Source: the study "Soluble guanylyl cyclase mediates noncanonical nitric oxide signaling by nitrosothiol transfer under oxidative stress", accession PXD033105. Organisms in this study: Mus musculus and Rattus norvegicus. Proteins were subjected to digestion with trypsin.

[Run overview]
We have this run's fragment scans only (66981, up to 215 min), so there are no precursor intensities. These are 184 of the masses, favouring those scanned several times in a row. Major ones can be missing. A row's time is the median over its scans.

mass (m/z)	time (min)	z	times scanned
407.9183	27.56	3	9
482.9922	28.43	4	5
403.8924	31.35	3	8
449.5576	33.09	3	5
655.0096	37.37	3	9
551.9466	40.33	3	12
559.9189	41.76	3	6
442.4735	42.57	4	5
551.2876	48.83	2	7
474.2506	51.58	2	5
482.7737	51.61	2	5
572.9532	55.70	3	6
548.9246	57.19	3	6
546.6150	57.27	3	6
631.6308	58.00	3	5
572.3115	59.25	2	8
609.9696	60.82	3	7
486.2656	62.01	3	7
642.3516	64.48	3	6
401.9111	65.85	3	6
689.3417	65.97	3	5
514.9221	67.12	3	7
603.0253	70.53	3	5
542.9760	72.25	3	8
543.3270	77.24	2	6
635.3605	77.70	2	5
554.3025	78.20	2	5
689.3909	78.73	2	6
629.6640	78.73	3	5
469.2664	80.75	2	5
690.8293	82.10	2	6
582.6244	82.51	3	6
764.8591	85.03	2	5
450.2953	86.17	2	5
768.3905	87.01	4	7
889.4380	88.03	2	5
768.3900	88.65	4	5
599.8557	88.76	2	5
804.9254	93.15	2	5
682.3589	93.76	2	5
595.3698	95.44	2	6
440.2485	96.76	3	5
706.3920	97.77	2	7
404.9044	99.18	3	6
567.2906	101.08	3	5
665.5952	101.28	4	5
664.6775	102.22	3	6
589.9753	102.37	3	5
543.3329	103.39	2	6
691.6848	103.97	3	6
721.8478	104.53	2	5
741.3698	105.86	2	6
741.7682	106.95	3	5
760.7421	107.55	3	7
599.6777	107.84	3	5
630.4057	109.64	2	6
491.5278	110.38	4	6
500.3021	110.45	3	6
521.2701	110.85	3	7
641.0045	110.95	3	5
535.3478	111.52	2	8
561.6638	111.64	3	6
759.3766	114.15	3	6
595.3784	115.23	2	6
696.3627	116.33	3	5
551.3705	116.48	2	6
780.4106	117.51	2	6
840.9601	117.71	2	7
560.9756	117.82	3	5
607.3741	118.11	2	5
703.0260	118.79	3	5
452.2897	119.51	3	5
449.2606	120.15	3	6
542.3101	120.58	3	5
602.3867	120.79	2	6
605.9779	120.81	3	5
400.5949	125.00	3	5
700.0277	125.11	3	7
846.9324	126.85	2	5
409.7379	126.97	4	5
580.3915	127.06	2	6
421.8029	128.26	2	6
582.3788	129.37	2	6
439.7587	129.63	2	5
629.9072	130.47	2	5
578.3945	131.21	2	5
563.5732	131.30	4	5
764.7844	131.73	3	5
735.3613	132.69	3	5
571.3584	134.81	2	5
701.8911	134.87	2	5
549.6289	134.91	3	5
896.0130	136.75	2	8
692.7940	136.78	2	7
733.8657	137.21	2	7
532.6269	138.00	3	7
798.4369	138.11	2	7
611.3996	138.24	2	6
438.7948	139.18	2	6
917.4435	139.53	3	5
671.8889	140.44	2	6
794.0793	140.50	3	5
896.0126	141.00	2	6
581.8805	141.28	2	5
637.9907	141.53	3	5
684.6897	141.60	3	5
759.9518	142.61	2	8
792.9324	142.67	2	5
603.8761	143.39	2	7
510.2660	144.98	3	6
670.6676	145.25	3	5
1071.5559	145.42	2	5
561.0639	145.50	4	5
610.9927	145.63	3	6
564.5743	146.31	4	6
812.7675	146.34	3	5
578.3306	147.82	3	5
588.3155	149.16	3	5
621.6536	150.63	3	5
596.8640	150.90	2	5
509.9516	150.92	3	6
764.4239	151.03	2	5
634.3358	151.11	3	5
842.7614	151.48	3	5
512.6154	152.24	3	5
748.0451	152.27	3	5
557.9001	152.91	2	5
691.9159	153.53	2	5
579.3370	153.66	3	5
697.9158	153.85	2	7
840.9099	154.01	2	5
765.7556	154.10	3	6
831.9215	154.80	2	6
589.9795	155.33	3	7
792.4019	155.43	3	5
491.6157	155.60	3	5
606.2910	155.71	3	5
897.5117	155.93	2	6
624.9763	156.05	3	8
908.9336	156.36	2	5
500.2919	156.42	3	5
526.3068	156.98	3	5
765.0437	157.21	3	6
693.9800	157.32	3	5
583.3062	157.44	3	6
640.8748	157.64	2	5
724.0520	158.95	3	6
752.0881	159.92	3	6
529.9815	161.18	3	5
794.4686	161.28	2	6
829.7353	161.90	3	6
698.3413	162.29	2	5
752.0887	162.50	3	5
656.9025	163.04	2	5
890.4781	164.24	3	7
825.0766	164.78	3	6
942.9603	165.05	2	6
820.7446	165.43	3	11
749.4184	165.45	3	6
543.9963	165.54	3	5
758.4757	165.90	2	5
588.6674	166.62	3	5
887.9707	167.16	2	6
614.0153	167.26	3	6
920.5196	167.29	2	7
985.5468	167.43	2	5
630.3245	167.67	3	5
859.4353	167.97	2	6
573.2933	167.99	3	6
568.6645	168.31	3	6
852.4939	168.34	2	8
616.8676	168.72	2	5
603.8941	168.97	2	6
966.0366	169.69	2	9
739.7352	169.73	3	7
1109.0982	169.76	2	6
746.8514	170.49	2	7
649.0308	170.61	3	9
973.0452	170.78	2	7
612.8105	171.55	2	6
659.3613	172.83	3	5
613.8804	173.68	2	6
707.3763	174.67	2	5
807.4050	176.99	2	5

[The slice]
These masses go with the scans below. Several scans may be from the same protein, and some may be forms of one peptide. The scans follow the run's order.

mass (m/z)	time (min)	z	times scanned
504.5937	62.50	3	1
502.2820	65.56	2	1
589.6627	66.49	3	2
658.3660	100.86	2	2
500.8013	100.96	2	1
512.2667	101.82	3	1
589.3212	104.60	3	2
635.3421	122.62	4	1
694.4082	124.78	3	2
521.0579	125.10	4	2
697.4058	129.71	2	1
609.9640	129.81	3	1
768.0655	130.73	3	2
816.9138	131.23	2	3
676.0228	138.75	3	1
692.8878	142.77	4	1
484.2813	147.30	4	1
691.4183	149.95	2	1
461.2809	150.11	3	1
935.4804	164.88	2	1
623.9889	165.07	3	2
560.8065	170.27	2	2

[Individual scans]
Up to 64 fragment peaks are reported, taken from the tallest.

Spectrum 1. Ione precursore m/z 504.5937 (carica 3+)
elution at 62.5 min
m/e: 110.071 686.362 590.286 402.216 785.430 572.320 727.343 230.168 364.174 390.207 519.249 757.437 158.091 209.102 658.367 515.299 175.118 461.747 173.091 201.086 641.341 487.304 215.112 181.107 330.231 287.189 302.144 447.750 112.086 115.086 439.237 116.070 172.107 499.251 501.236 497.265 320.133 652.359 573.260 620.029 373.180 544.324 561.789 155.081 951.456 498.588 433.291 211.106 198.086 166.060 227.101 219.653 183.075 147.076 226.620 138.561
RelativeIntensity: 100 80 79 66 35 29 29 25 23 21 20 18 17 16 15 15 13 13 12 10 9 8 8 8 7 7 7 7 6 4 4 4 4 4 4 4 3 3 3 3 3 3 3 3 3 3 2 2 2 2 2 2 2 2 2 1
Top candidate: (+229.16)-GDLGNVHAEASGR
Assignment confidence: very strong
Ion assignments: 110.071 -> H immonium, 686.362 -> b5, 590.286 -> y6, 402.216 -> b2, 785.430 -> b6, 572.320 -> b4, 727.343 -> y7, 230.168 -> whole tag, 364.174 -> y7(2+), 390.207 -> y4, 519.249 -> y5, 757.437 -> a6, 158.091 -> y1-NH3, 209.102 -> internal HA, 658.367 -> a5, 515.299 -> b3, 175.118 -> y1, 461.747 -> b7(2+), 173.091 -> internal AE-CO, 201.086 -> internal AE, 487.304 -> a3, 215.112 -> y2-NH3, 181.107 -> internal HA-CO, 287.189 -> b1, 302.144 -> y3-NH3, 112.086 -> R-NH3 immonium, 501.236 -> y5-H2O, 497.265 -> b8(2+), 573.260 -> y6-NH3, 373.180 -> y4-NH3, 544.324 -> a4, 561.789 -> b9(2+), 498.588 -> prec-H2O(3+), 183.075 -> internal AE-H2O

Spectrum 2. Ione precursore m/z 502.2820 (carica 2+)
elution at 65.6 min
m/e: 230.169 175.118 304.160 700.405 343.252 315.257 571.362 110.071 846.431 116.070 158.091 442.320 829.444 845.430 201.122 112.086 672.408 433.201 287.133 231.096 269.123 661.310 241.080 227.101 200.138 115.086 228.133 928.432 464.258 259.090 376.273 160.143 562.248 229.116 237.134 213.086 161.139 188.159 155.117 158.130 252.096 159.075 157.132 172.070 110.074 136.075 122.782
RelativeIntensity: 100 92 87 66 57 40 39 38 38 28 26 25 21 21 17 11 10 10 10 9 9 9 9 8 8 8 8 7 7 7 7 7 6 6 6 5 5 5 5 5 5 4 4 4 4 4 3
Top candidate: none found

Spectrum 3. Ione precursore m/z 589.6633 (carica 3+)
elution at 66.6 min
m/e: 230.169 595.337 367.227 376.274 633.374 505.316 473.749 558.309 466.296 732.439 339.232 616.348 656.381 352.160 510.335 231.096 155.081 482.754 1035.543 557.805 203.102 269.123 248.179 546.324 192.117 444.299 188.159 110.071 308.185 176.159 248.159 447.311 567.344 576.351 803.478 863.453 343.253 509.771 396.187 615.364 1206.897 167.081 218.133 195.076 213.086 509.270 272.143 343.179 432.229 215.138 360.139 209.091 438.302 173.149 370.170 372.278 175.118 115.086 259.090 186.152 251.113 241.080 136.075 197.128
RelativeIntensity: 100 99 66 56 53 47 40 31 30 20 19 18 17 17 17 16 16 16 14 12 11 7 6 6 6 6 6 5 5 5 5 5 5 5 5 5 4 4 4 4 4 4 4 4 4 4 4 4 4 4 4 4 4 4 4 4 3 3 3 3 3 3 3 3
Top candidate: (+229.16)-HVEPGNTAVQEK(+229.16)
Assignment confidence: very strong
Ion assignments: 230.169 -> whole tag, 595.337 -> b3, 367.227 -> b1, 376.274 -> y1, 633.374 -> y3, 505.316 -> y2, 473.749 -> b7-H2O(2+), 466.296 -> b2, 732.439 -> y4, 339.232 -> a1, 616.348 -> y3-NH3, 155.081 -> internal PG, 482.754 -> b7(2+), 1035.543 -> b8, 269.123 -> internal PGN, 110.071 -> H immonium, 308.185 -> y3-H2O(2+), 567.344 -> a3, 803.478 -> y5, 863.453 -> b6, 509.771 -> b8-H2O(2+)+i, 615.364 -> y3-H2O, 509.270 -> b8-H2O(2+), 432.229 -> b6(2+), 438.302 -> a2, 370.170 -> internal PGNT

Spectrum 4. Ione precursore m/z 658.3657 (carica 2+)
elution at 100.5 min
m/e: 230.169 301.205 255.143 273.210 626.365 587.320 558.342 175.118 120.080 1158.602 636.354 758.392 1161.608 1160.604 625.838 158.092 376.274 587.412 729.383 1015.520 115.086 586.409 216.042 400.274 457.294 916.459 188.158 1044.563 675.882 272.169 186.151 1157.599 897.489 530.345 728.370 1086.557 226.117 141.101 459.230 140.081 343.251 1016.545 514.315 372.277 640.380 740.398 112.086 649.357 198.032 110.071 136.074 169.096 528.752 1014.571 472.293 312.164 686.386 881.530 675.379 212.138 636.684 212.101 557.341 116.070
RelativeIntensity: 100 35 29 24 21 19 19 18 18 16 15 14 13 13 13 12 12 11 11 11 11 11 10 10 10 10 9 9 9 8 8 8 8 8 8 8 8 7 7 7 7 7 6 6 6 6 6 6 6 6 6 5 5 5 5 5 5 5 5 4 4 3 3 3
Top candidate: (+229.16)-AVGTPAGGGFPR
Assignment confidence: very strong
Ion assignments: 230.169 -> whole tag, 301.205 -> b1, 255.143 -> y2-NH3, 273.210 -> a1, 558.342 -> b4, 175.118 -> y1, 120.080 -> F immonium, 758.392 -> y8, 158.092 -> y1-NH3, 1015.520 -> y11, 400.274 -> b2, 457.294 -> b3, 916.459 -> y10, 1044.563 -> b10, 272.169 -> y2, 897.489 -> b9, 530.345 -> a4, 226.117 -> internal PAG, 459.230 -> y4-NH3, 372.277 -> a2, 112.086 -> R-NH3 immonium, 649.357 -> prec-H2O(2+)

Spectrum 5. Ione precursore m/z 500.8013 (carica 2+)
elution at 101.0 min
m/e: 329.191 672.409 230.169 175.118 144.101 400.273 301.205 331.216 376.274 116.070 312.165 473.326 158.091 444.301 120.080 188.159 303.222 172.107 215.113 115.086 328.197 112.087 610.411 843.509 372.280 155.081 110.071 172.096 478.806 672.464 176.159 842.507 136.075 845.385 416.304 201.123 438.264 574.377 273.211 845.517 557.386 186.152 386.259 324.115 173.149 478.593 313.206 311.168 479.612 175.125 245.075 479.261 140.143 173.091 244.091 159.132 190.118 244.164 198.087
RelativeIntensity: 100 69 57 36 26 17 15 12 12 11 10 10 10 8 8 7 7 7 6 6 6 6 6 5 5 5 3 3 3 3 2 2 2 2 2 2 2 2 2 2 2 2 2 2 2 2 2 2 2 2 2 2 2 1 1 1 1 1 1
Top candidate: (+229.16)-TLLDPGR
Assignment confidence: moderate
Ion assignments: 329.191 -> y3, 672.409 -> b4, 230.169 -> whole tag, 175.118 -> y1, 331.216 -> b1, 312.165 -> y3-NH3, 158.091 -> y1-NH3, 444.301 -> b2, 303.222 -> a1, 215.113 -> y2-NH3, 112.087 -> R-NH3 immonium, 155.081 -> internal PG, 416.304 -> a2, 557.386 -> b3

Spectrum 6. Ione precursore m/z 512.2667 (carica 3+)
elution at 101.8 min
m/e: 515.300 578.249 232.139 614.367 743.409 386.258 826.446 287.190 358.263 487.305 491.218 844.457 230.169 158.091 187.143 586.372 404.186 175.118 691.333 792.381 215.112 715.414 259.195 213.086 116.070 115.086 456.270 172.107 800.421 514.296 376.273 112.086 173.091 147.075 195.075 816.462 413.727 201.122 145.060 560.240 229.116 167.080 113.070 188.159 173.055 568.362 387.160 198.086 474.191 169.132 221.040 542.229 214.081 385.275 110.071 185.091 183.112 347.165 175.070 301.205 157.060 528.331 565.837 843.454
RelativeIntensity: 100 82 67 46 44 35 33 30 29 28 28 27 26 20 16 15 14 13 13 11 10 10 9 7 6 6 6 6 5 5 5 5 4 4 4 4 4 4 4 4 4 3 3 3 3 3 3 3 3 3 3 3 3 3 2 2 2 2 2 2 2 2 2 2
Top candidate: not identified

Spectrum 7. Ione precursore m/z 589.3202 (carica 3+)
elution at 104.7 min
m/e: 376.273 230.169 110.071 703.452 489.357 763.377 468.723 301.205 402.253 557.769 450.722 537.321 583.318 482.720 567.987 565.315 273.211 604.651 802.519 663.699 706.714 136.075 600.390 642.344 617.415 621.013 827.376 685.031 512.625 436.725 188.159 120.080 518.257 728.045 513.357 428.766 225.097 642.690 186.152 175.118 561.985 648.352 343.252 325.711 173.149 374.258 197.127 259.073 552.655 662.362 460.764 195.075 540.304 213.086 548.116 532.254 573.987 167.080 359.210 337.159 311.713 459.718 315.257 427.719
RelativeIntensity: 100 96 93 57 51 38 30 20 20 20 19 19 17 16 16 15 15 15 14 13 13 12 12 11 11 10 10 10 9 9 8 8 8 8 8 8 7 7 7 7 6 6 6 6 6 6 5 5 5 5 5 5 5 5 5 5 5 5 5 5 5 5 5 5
Top candidate: (+229.16)-ATYM(+15.99)DHVDVIK(+229.16)
Assignment confidence: very strong
Ion assignments: 376.273 -> y1, 230.169 -> whole tag, 110.071 -> H immonium, 703.452 -> y4, 489.357 -> y2, 763.377 -> b5-CH4SO, 301.205 -> b1, 402.253 -> b2, 537.321 -> a3, 583.318 -> prec-H2O(3+), 482.720 -> b6(2+), 567.987 -> prec-CH4SO(3+), 565.315 -> b3, 273.211 -> a1, 802.519 -> y5, 136.075 -> Y immonium, 827.376 -> b5, 648.352 -> b4-CH4SO, 374.258 -> a2, 532.254 -> b7(2+)

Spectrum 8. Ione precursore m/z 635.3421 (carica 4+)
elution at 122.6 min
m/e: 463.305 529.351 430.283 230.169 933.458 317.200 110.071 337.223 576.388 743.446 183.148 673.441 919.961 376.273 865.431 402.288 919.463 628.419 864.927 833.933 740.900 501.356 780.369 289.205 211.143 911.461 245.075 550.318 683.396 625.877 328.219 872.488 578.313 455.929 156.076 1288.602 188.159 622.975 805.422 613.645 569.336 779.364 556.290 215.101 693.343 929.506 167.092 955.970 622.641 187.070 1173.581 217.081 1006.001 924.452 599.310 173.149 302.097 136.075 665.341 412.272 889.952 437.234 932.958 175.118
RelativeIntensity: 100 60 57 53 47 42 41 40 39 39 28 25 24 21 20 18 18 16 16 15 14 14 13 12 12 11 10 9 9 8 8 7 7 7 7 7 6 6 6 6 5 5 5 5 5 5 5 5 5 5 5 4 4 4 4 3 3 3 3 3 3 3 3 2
Top candidate: (+229.16)-SLVVDEGEDDLGRGGHPLSK(+229.16)
Assignment confidence: very strong
Ion assignments: 463.305 -> y2, 529.351 -> b3, 430.283 -> b2, 230.169 -> whole tag, 933.458 -> b16(2+), 317.200 -> b1, 110.071 -> H immonium, 337.223 -> y4(2+), 576.388 -> y3, 743.446 -> b5, 183.148 -> internal PL-CO, 673.441 -> y4, 376.273 -> y1, 865.431 -> b15(2+)+i, 402.288 -> a2, 628.419 -> b4, 864.927 -> b15(2+), 833.933 -> y14(2+), 740.900 -> y12(2+), 501.356 -> a3, 289.205 -> a1, 211.143 -> internal PL, 245.075 -> internal DE, 683.396 -> y11(2+), 625.877 -> y10(2+), 328.219 -> y4-H2O(2+), 872.488 -> b6, 455.929 -> y11(3+), 1288.602 -> b10, 622.975 -> b16(3+)+i, 805.422 -> y13(2+), 569.336 -> y9(2+), 556.290 -> y14(3+), 215.101 -> internal VD, 929.506 -> b7, 955.970 -> y16(2+), 622.641 -> b16(3+), 187.070 -> internal EG, 1173.581 -> b9, 217.081 -> internal DE-CO, 924.452 -> b16-H2O(2+), 599.310 -> y15(3+), 302.097 -> internal DEG, 412.272 -> b2-H2O

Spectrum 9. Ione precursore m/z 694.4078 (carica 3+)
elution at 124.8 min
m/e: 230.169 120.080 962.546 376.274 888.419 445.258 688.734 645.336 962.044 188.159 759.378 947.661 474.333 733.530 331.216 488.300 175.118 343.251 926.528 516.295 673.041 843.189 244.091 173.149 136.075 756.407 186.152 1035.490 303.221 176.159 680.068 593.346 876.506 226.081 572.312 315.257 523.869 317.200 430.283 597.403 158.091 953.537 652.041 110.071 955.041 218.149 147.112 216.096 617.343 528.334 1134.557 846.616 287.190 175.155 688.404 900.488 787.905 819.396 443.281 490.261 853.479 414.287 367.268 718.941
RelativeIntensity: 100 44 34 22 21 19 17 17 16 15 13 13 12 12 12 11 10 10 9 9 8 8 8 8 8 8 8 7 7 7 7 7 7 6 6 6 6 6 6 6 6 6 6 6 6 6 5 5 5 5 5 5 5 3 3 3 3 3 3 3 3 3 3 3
Top candidate: (+229.16)-TNAENEFVTIK(+229.16)K(+229.16)
Assignment confidence: very strong
Ion assignments: 230.169 -> whole tag, 120.080 -> F immonium, 376.274 -> y1, 888.419 -> b6, 445.258 -> b2, 688.734 -> prec-NH3(3+), 645.336 -> b4, 759.378 -> b5, 947.661 -> y4, 474.333 -> y4(2+), 733.530 -> y2, 331.216 -> b1, 488.300 -> a3, 516.295 -> b3, 244.091 -> internal EN, 1035.490 -> b7, 303.221 -> a1, 226.081 -> internal EN-H2O, 523.869 -> y5(2+), 597.403 -> y6(2+), 216.096 -> internal EN-CO, 617.343 -> a4, 1134.557 -> b8, 846.616 -> y3, 688.404 -> prec-H2O(3+), 853.479 -> b11(2+), 367.268 -> y2(2+), 718.941 -> y8(2+)

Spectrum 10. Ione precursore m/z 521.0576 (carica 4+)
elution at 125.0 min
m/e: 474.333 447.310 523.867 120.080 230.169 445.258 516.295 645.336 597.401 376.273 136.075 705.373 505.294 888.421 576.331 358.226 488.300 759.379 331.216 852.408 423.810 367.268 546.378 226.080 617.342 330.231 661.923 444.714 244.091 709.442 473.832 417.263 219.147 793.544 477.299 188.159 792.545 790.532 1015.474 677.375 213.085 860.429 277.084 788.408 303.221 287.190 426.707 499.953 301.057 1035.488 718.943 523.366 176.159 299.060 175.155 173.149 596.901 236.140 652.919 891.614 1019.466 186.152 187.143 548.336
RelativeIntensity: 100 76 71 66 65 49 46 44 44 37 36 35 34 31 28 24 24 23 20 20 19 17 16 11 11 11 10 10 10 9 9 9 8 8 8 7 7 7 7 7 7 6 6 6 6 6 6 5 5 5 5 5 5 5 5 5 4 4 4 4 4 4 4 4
The same neutral mass as scan 9, at another charge and at about the same time. Recurring here: scan 9's b6, b7, y1, y2(2+), y4(2+), y5(2+), y6(2+) and y8(2+).
Top candidate: (+229.16)-TNAENEFVTIK(+229.16)K(+229.16)
Assignment confidence: very strong
Ion assignments: 474.333 -> y4(2+), 523.867 -> y5(2+), 120.080 -> F immonium, 230.169 -> whole tag, 445.258 -> b2, 516.295 -> b3, 645.336 -> b4, 597.401 -> y6(2+), 376.273 -> y1, 888.421 -> b6, 488.300 -> a3, 759.379 -> b5, 331.216 -> b1, 423.810 -> y3(2+), 367.268 -> y2(2+), 226.080 -> internal EN-H2O, 617.342 -> a4, 661.923 -> y7(2+), 244.091 -> internal EN, 417.263 -> a2, 860.429 -> a6, 303.221 -> a1, 1035.488 -> b7, 718.943 -> y8(2+), 652.919 -> y7-H2O(2+)
Probable co-eluting peptide: (+229.16)-QFAEM(+15.99)YVAK(+229.16)/3 at m/z 520.95, with 447.310 -> y2, 505.294 -> b2, 546.378 -> y3, 576.331 -> b3, 705.373 -> b4, 709.442 -> y4, 852.408 -> b5, 1015.474 -> b6

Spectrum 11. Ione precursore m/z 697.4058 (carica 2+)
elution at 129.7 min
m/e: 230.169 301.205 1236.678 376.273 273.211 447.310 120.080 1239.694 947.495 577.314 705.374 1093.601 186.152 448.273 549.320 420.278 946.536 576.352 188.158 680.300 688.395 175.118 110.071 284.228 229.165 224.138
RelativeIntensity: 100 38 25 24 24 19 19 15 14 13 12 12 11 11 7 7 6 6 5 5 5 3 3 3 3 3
Top candidate: (+229.16)-AFEQLEAK(+229.16)
Assignment confidence: very strong
Ion assignments: 230.169 -> whole tag, 301.205 -> b1, 376.273 -> y1, 273.211 -> a1, 447.310 -> y2, 120.080 -> F immonium, 947.495 -> b6, 577.314 -> b3, 705.374 -> b4, 1093.601 -> y7, 448.273 -> b2, 549.320 -> a3, 420.278 -> a2, 946.536 -> y6, 576.352 -> y3, 688.395 -> prec-H2O(2+)

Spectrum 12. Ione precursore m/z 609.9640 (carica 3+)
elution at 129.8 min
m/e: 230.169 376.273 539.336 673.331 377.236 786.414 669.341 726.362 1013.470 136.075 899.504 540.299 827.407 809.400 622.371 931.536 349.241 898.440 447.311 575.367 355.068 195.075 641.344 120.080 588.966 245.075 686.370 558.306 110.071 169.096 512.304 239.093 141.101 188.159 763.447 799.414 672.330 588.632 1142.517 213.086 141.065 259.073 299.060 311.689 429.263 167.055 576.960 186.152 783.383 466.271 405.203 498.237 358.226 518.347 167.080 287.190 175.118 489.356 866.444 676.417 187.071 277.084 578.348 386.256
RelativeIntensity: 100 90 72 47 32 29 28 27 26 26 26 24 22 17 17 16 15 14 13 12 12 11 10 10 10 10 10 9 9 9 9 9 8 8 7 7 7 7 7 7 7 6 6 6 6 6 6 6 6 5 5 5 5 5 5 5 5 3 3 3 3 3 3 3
Top candidate: (+229.16)-FYEGTADEM(+15.99)YK(+229.16)
Assignment confidence: very strong
Ion assignments: 230.169 -> whole tag, 376.273 -> y1, 539.336 -> y2, 377.236 -> b1, 669.341 -> b3, 726.362 -> b4, 1013.470 -> b7, 136.075 -> Y immonium, 540.299 -> b2, 827.407 -> b5, 809.400 -> b5-H2O, 622.371 -> y3-CH4SO, 349.241 -> a1, 898.440 -> b6, 641.344 -> a3, 120.080 -> F immonium, 588.966 -> prec-CH4SO(3+)+i, 245.075 -> internal DE, 686.370 -> y3, 512.304 -> a2, 799.414 -> a5, 588.632 -> prec-CH4SO(3+), 1142.517 -> b8, 259.073 -> internal EM(+15.99)-H2O, 866.444 -> y5-CH4SO, 187.071 -> internal EG, 277.084 -> internal EM(+15.99)

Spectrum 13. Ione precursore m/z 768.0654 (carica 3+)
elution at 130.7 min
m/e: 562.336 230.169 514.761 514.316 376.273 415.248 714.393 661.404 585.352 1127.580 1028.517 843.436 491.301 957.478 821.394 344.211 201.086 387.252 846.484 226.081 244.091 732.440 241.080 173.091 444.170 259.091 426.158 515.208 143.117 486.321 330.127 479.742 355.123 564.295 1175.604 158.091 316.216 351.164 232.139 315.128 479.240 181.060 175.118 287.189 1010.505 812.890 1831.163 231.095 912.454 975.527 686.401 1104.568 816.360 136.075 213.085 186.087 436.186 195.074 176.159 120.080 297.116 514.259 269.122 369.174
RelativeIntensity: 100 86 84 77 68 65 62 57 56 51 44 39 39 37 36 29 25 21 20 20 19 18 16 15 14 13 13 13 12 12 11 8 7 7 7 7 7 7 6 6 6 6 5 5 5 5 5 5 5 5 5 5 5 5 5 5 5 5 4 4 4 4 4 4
Top candidate: (+229.16)-NAVAEENAVAEENAVADK(+229.16)
Assignment confidence: very strong
Ion assignments: 562.336 -> y3, 230.169 -> whole tag, 514.316 -> b3, 376.273 -> y1, 415.248 -> b2, 714.393 -> b5, 661.404 -> y4, 585.352 -> b4, 1127.580 -> b9, 1028.517 -> b8, 843.436 -> b6, 491.301 -> y2, 957.478 -> b7, 344.211 -> b1, 201.086 -> internal AE, 387.252 -> a2, 846.484 -> y6, 226.081 -> internal EN-H2O, 244.091 -> internal EN, 732.440 -> y5, 241.080 -> internal EE-H2O, 173.091 -> internal AE-CO, 444.170 -> internal AEEN, 259.091 -> internal EE, 486.321 -> a3, 330.127 -> internal AEE, 1175.604 -> y9, 158.091 -> internal NA-CO, 316.216 -> a1, 315.128 -> internal ENA, 1010.505 -> b8-H2O, 231.095 -> internal EE-CO, 975.527 -> y7, 686.401 -> a5, 1104.568 -> y8, 186.087 -> internal NA, 297.116 -> internal ENA-H2O

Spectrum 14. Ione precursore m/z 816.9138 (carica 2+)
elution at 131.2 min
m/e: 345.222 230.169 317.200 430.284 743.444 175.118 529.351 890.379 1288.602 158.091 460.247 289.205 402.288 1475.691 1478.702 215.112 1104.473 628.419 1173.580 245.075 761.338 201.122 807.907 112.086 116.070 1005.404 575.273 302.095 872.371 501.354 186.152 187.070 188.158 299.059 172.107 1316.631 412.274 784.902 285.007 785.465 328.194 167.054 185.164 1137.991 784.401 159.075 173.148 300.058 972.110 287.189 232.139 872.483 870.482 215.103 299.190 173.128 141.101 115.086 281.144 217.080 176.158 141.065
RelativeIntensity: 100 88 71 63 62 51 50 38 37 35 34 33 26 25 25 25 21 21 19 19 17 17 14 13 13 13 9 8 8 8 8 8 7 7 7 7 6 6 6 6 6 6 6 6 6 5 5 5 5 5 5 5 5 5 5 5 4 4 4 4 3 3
Relative to scan 8, the neutral mass is about 905.53 Da lighter. Recurring here: scan 8's b1, b2, b3, b4, b5, b6, b9 and b10.
Top candidate: (+229.16)-SLVVDEGEDDLGR
Assignment confidence: very strong
Ion assignments: 345.222 -> y3, 230.169 -> whole tag, 317.200 -> b1, 430.284 -> b2, 743.444 -> b5, 175.118 -> y1, 529.351 -> b3, 890.379 -> y8, 1288.602 -> b10, 158.091 -> y1-NH3, 460.247 -> y4, 289.205 -> a1, 402.288 -> a2, 215.112 -> y2-NH3, 1104.473 -> y10, 628.419 -> b4, 1173.580 -> b9, 245.075 -> internal DE, 761.338 -> y7, 807.907 -> prec-H2O(2+), 112.086 -> R-NH3 immonium, 1005.404 -> y9, 575.273 -> y5, 302.095 -> internal DEG, 872.371 -> y8-H2O, 501.354 -> a3, 187.070 -> internal EG, 1316.631 -> y12, 412.274 -> b2-H2O, 328.194 -> y3-NH3, 159.075 -> internal EG-CO, 232.139 -> y2, 872.483 -> b6, 215.103 -> internal VD, 217.080 -> internal DE-CO

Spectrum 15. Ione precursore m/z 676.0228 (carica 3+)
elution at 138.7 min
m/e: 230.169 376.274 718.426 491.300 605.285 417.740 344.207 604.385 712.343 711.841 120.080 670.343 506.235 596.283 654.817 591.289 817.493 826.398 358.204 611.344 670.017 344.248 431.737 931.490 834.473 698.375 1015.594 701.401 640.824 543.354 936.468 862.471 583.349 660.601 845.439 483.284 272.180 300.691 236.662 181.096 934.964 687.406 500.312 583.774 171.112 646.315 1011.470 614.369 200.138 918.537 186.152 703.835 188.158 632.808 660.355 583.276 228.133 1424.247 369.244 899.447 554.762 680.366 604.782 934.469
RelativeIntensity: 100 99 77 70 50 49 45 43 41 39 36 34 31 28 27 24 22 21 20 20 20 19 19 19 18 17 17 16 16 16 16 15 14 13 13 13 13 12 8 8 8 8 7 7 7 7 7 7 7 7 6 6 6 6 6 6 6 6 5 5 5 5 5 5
Top candidate: (+229.16)-RNQSFC(+45.99)PTVNLDK(+229.16)
Assignment confidence: very strong
Ion assignments: 230.169 -> whole tag, 376.274 -> y1, 718.426 -> y4, 491.300 -> y2, 605.285 -> b8(2+), 604.385 -> y3, 712.343 -> b10(2+)+i, 711.841 -> b10(2+), 120.080 -> F immonium, 670.343 -> prec-NH3(3+), 506.235 -> b6(2+), 596.283 -> b8-H2O(2+), 654.817 -> b9(2+), 817.493 -> y5, 358.204 -> b4(2+), 611.344 -> b3-NH3, 670.017 -> prec-H2O(3+), 431.737 -> b5(2+), 834.473 -> a5, 698.375 -> b4-NH3, 1015.594 -> y7, 701.401 -> y4-NH3, 862.471 -> b5, 845.439 -> b5-NH3, 483.284 -> b2-NH3, 500.312 -> b2, 1011.470 -> b6, 200.138 -> internal NL-CO, 918.537 -> y6, 228.133 -> internal NL, 554.762 -> b7(2+)

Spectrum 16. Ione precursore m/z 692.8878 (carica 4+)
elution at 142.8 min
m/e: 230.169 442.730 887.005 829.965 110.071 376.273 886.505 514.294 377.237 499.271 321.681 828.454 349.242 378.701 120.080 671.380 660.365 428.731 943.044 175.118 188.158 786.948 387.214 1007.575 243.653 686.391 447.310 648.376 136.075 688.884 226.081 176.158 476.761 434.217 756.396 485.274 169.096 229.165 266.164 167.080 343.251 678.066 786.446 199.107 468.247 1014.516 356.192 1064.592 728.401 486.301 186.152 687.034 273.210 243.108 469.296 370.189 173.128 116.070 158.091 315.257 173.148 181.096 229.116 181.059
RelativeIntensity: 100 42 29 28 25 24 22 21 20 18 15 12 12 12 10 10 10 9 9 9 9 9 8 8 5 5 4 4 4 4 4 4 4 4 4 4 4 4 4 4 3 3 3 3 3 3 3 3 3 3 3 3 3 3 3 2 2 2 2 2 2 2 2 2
Top candidate: (+229.16)-FHQNQLLSSLK(+229.16)GEPAPTLSSR
Assignment confidence: very strong
Ion assignments: 230.169 -> whole tag, 442.730 -> b5(2+), 887.005 -> y15(2+)+i, 829.965 -> y14(2+), 110.071 -> H immonium, 886.505 -> y15(2+), 514.294 -> b2, 377.237 -> b1, 499.271 -> b6(2+), 321.681 -> b3(2+), 828.454 -> y8, 349.242 -> a1, 378.701 -> b4(2+), 120.080 -> F immonium, 660.365 -> y6, 943.044 -> y16(2+), 175.118 -> y1, 686.391 -> y11(2+), 434.217 -> b5-NH3(2+), 756.396 -> b4, 169.096 -> internal PA, 786.446 -> y13(2+), 199.107 -> internal PT, 1014.516 -> y10, 356.192 -> internal NQL, 728.401 -> a4, 486.301 -> a2, 243.108 -> internal QN, 370.189 -> b4-NH3(2+), 158.091 -> y1-NH3, 181.096 -> internal PT-H2O

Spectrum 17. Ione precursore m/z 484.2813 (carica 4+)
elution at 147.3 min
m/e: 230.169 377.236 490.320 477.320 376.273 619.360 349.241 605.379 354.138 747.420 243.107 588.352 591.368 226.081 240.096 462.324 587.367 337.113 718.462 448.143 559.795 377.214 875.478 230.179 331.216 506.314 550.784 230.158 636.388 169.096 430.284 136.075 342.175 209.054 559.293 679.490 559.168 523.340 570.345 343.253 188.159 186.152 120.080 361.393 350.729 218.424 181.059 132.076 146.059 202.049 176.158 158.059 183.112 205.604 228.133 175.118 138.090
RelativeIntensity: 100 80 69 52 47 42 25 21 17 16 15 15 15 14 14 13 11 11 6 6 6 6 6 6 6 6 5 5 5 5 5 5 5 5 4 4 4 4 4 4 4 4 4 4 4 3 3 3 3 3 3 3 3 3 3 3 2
Top candidate: (+229.16)-FLEQQNQVLQTK(+229.16)
Assignment confidence: very strong
Ion assignments: 230.169 -> whole tag, 377.236 -> b1, 490.320 -> b2, 477.320 -> y2, 376.273 -> y1, 619.360 -> b3, 349.241 -> a1, 605.379 -> y3, 747.420 -> b4, 243.107 -> internal QN, 588.352 -> y3-NH3, 591.368 -> a3, 462.324 -> a2, 587.367 -> y3-H2O, 718.462 -> y4, 875.478 -> b5, 230.158 -> y2-H2O(2+), 342.175 -> internal NQV, 120.080 -> F immonium, 350.729 -> y4-H2O(2+), 228.133 -> internal QV

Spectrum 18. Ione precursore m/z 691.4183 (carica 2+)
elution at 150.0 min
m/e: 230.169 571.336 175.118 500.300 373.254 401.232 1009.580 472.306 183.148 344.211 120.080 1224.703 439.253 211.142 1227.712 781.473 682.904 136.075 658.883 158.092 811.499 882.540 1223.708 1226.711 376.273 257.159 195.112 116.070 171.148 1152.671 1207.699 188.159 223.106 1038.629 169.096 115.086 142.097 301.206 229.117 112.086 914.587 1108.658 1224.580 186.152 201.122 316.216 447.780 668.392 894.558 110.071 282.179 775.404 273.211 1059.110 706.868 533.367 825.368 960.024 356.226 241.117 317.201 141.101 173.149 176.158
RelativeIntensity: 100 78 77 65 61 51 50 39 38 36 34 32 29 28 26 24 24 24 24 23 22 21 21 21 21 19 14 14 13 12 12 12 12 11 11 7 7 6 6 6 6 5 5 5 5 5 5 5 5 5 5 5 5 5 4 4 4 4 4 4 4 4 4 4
Top candidate: (+229.16)-NGVAPIIDVVR
Assignment confidence: very strong
Ion assignments: 230.169 -> whole tag, 571.336 -> b4, 175.118 -> y1, 500.300 -> b3, 373.254 -> y3, 401.232 -> b2, 1009.580 -> b8, 472.306 -> a3, 183.148 -> internal PI-CO, 344.211 -> b1, 439.253 -> internal PIID, 211.142 -> internal PI, 781.473 -> b6, 682.904 -> prec-NH3(2+), 158.092 -> y1-NH3, 811.499 -> y7, 882.540 -> y8, 257.159 -> y2-NH3, 1038.629 -> y10, 169.096 -> internal AP, 229.117 -> internal ID, 112.086 -> R-NH3 immonium, 1108.658 -> b9, 201.122 -> internal ID-CO, 316.216 -> a1, 668.392 -> b5, 894.558 -> b7, 282.179 -> internal API, 356.226 -> y3-NH3, 141.101 -> internal AP-CO

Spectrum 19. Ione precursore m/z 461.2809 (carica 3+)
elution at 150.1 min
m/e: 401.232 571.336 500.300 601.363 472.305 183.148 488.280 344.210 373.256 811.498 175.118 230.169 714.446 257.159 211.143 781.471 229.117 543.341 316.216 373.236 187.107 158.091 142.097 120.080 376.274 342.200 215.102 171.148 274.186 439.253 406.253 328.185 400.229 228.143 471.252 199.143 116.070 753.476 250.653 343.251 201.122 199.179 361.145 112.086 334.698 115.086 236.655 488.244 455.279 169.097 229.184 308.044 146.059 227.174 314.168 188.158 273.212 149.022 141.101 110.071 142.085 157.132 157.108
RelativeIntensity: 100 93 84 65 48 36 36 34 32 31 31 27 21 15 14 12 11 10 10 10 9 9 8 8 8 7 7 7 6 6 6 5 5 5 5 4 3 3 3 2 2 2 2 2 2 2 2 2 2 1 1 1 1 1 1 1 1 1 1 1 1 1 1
Same neutral mass as scan 18, in a different charge state and at about the same time. The peaks in common include scan 18's b1, b2, b3, b4, b6, y1, y3 and y7.
Top candidate: (+229.16)-NGVAPIIDVVR
Assignment confidence: very strong
Ion assignments: 401.232 -> b2, 571.336 -> b4, 500.300 -> b3, 601.363 -> y5, 472.305 -> a3, 183.148 -> internal PI-CO, 488.280 -> y4, 344.210 -> b1, 373.256 -> y3, 811.498 -> y7, 175.118 -> y1, 230.169 -> whole tag, 714.446 -> y6, 257.159 -> y2-NH3, 211.143 -> internal PI, 781.471 -> b6, 229.117 -> internal ID, 543.341 -> a4, 316.216 -> a1, 373.236 -> a2, 187.107 -> internal DV-CO, 158.091 -> y1-NH3, 342.200 -> internal IID, 215.102 -> internal DV, 171.148 -> internal VV-CO, 274.186 -> y2, 439.253 -> internal PIID, 406.253 -> y7(2+), 328.185 -> internal IDV, 471.252 -> y4-NH3, 199.143 -> internal VV, 753.476 -> a6, 201.122 -> internal ID-CO, 199.179 -> internal II-CO, 112.086 -> R-NH3 immonium, 455.279 -> prec-H2O(3+), 169.097 -> internal AP, 227.174 -> internal II, 314.168 -> internal DVV, 141.101 -> internal AP-CO, 157.108 -> y1-H2O

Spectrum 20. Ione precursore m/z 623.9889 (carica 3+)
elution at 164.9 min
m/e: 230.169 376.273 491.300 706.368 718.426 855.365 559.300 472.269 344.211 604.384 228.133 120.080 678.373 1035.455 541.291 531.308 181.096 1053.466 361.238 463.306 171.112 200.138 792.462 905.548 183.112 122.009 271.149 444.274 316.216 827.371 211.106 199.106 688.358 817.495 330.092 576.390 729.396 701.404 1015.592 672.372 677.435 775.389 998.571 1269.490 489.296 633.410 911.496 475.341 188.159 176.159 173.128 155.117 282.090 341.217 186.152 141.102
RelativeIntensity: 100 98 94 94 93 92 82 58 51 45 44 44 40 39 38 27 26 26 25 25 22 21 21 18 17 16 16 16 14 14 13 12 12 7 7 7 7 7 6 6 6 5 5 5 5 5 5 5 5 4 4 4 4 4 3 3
Compared with scan 15, this peptide measures about 156.10 Da lighter. Recurring here: scan 15's y1, y2, y3, y4, y5 and y7. Moved by the same mass: that scan's b2 to 344.211 (b1 here), b5 to 706.368 (b4 here), b6 to 855.365 (b5 here).
Top candidate: (+229.16)-NQSFC(+45.99)PTVNLDK(+229.16)
Assignment confidence: very strong
Ion assignments: 230.169 -> whole tag, 376.273 -> y1, 491.300 -> y2, 706.368 -> b4, 718.426 -> y4, 855.365 -> b5, 559.300 -> b3, 472.269 -> b2, 344.211 -> b1, 604.384 -> y3, 228.133 -> internal NL, 120.080 -> F immonium, 678.373 -> a4, 1035.455 -> b7-H2O, 541.291 -> b3-H2O, 531.308 -> a3, 181.096 -> internal PT-H2O, 1053.466 -> b7, 171.112 -> internal PT-CO, 200.138 -> internal NL-CO, 444.274 -> a2, 316.216 -> a1, 827.371 -> a5, 199.106 -> internal PT, 688.358 -> b4-H2O, 817.495 -> y5, 701.404 -> y4-NH3, 1015.592 -> y7, 998.571 -> y7-NH3

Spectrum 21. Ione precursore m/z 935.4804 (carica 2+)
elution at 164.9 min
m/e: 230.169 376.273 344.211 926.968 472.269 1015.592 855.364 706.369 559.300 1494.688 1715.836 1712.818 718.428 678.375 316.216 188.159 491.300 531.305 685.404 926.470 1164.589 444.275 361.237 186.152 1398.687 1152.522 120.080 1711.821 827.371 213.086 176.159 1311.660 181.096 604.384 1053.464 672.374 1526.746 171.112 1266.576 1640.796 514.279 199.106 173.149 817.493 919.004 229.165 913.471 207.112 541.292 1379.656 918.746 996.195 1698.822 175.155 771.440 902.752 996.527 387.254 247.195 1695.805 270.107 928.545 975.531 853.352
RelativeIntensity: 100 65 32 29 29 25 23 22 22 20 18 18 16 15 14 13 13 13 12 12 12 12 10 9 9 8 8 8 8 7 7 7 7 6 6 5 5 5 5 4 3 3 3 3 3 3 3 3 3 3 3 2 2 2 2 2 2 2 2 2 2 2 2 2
Same neutral mass as scan 20, at another charge and at about the same time. The peaks in common include that scan's b5, b7, y1, y2, y3, y4, y5 and y7.
Top candidate: (+229.16)-NQSFC(+45.99)PTVNLDK(+229.16)
Assignment confidence: very strong
Ion assignments: 230.169 -> whole tag, 376.273 -> y1, 344.211 -> b1, 926.968 -> prec-NH3(2+), 472.269 -> b2, 1015.592 -> y7, 855.364 -> b5, 706.369 -> b4, 559.300 -> b3, 1494.688 -> b11, 718.428 -> y4, 678.375 -> a4, 316.216 -> a1, 491.300 -> y2, 531.305 -> a3, 926.470 -> prec-H2O(2+), 1164.589 -> y8, 444.275 -> a2, 1398.687 -> y10, 1152.522 -> b8, 120.080 -> F immonium, 827.371 -> a5, 1311.660 -> y9, 181.096 -> internal PT-H2O, 604.384 -> y3, 1053.464 -> b7, 1526.746 -> y11, 171.112 -> internal PT-CO, 1266.576 -> b9, 199.106 -> internal PT, 817.493 -> y5, 541.292 -> b3-H2O, 1379.656 -> b10

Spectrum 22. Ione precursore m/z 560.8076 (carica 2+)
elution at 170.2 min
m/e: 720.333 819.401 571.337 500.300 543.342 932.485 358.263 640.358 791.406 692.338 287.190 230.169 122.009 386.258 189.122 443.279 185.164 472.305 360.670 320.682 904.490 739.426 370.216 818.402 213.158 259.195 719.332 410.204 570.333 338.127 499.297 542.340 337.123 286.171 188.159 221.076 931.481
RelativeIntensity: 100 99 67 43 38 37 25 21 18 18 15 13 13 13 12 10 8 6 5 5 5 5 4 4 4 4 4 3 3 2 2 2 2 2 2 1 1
Top candidate: (+229.16)-GVGGAC(+45.99)VLVA
Assignment confidence: strong
Ion assignments: 720.333 -> b6, 819.401 -> b7, 571.337 -> b5, 500.300 -> b4, 543.342 -> a5, 932.485 -> b8, 358.263 -> a2, 791.406 -> a7, 692.338 -> a6, 287.190 -> b1, 230.169 -> whole tag, 386.258 -> b2, 189.122 -> y2, 443.279 -> b3, 185.164 -> internal VL-CO, 472.305 -> a4, 904.490 -> a8, 213.158 -> internal VL, 259.195 -> a1

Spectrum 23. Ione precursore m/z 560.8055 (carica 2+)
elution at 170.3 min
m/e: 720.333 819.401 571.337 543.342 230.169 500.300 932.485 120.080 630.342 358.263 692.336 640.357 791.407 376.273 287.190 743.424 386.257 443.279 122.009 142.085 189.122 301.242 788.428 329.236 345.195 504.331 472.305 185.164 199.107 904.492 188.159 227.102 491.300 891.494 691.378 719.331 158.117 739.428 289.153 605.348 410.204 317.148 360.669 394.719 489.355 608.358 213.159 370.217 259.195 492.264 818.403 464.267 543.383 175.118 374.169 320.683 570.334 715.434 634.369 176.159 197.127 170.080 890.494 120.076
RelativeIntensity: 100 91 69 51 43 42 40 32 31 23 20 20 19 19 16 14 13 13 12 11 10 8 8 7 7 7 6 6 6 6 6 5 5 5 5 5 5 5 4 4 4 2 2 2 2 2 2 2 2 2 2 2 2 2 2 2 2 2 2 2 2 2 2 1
Same precursor as scan 22 and at about the same time. Recurring here: that scan's b2, b3, b4, b5, b6, b7, b8 and y2.
Top candidate: (+229.16)-GVGGAC(+45.99)VLVA
Assignment confidence: very strong
Ion assignments: 720.333 -> b6, 819.401 -> b7, 571.337 -> b5, 543.342 -> a5, 230.169 -> whole tag, 500.300 -> b4, 932.485 -> b8, 358.263 -> a2, 692.336 -> a6, 791.407 -> a7, 287.190 -> b1, 386.257 -> b2, 443.279 -> b3, 189.122 -> y2, 472.305 -> a4, 185.164 -> internal VL-CO, 904.492 -> a8, 213.159 -> internal VL, 259.195 -> a1
Probable co-eluting peptide: (+229.16)-VWDLFPEADK(+229.16)/3 at m/z 559.98, with 376.273 -> y1, 491.300 -> y2, 630.342 -> b3, 691.378 -> y4, 743.424 -> b4, 788.428 -> y5, 890.494 -> b5

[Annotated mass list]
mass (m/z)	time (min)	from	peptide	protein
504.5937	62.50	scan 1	(+229.16)-GDLGNVHAEASGR	Ccs
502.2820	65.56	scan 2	not assigned	-
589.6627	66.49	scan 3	(+229.16)-HVEPGNTAVQEK(+229.16)	Hagh
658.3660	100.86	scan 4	(+229.16)-AVGTPAGGGFPR	Zfp36l1
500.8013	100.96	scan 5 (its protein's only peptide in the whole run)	(+229.16)-TLLDPGR (uncertain)	Arid1a, if the peptide is right (rests on one peptide)
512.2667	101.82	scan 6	not assigned	-
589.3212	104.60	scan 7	(+229.16)-ATYM(+15.99)DHVDVIK(+229.16)	Zwint
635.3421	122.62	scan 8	(+229.16)-SLVVDEGEDDLGRGGHPLSK(+229.16)	Ccs
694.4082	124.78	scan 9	(+229.16)-TNAENEFVTIK(+229.16)K(+229.16)	KRT1 of Homo sapiens (or a close relative), a contaminant
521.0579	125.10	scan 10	(+229.16)-TNAENEFVTIK(+229.16)K(+229.16)	KRT1 of Homo sapiens (or a close relative), a contaminant
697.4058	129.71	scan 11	(+229.16)-AFEQLEAK(+229.16)	Zwint
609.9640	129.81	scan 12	(+229.16)-FYEGTADEM(+15.99)YK(+229.16)	Hagh
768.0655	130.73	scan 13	(+229.16)-NAVAEENAVAEENAVADK(+229.16)	Zwint
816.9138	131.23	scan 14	(+229.16)-SLVVDEGEDDLGR	Ccs
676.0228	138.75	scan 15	(+229.16)-RNQSFC(+45.99)PTVNLDK(+229.16)	Rpl27a
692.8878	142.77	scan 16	(+229.16)-FHQNQLLSSLK(+229.16)GEPAPTLSSR	Zfp36l1
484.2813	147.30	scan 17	(+229.16)-FLEQQNQVLQTK(+229.16)	KRT1 of Homo sapiens (or a close relative), a contaminant
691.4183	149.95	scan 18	(+229.16)-NGVAPIIDVVR	Rpl27a
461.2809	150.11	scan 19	(+229.16)-NGVAPIIDVVR	Rpl27a
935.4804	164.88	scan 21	(+229.16)-NQSFC(+45.99)PTVNLDK(+229.16)	Rpl27a
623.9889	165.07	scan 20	(+229.16)-NQSFC(+45.99)PTVNLDK(+229.16)	Rpl27a
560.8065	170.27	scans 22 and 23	(+229.16)-GVGGAC(+45.99)VLVA	Rpl27a

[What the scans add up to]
- Scans 1, 8 and 14: 3 peptides of Copper chaperone for superoxide dismutase (Ccs, Q9JK72, Rattus norvegicus). These scans cover residues 166-178 and 197-216 of its 274 residues.
- Scans 3 and 12: 2 peptides of Hydroxyacylglutathione hydrolase, mitochondrial (Hagh, O35952, Rattus norvegicus). These scans cover residues 193-203 and 234-245 of its 309 residues.
- Scans 4 and 16: 2 peptides of mRNA decay activator protein ZFP36L1 (Zfp36l1, P17431, Rattus norvegicus). These scans cover residues 40-51 and 62-82 of its 338 residues.
- Scans 7, 11 and 13: 3 peptides of Outer kinetochore KNL1 complex subunit ZWINT (Zwint, Q8VIL3, Rattus norvegicus). These scans cover residues 13-30, 123-133 and 156-163 of its 266 residues.
- Scans 9, 10 and 17: 2 peptides of Keratin, type II cytoskeletal 1 (KRT1, P04264, Homo sapiens), a common contaminant. These scans cover residues 200-211 and 278-289 of its 644 residues. 1 of the peptides could also come from a close relative.
- Scans 15, 18, 19, 20, 21, 22 and 23: 4 peptides of Large ribosomal subunit protein uL15 (Rpl27a, P18445, Rattus norvegicus). These scans cover residues 65-77, 95-105 and 139-148 of its 148 residues.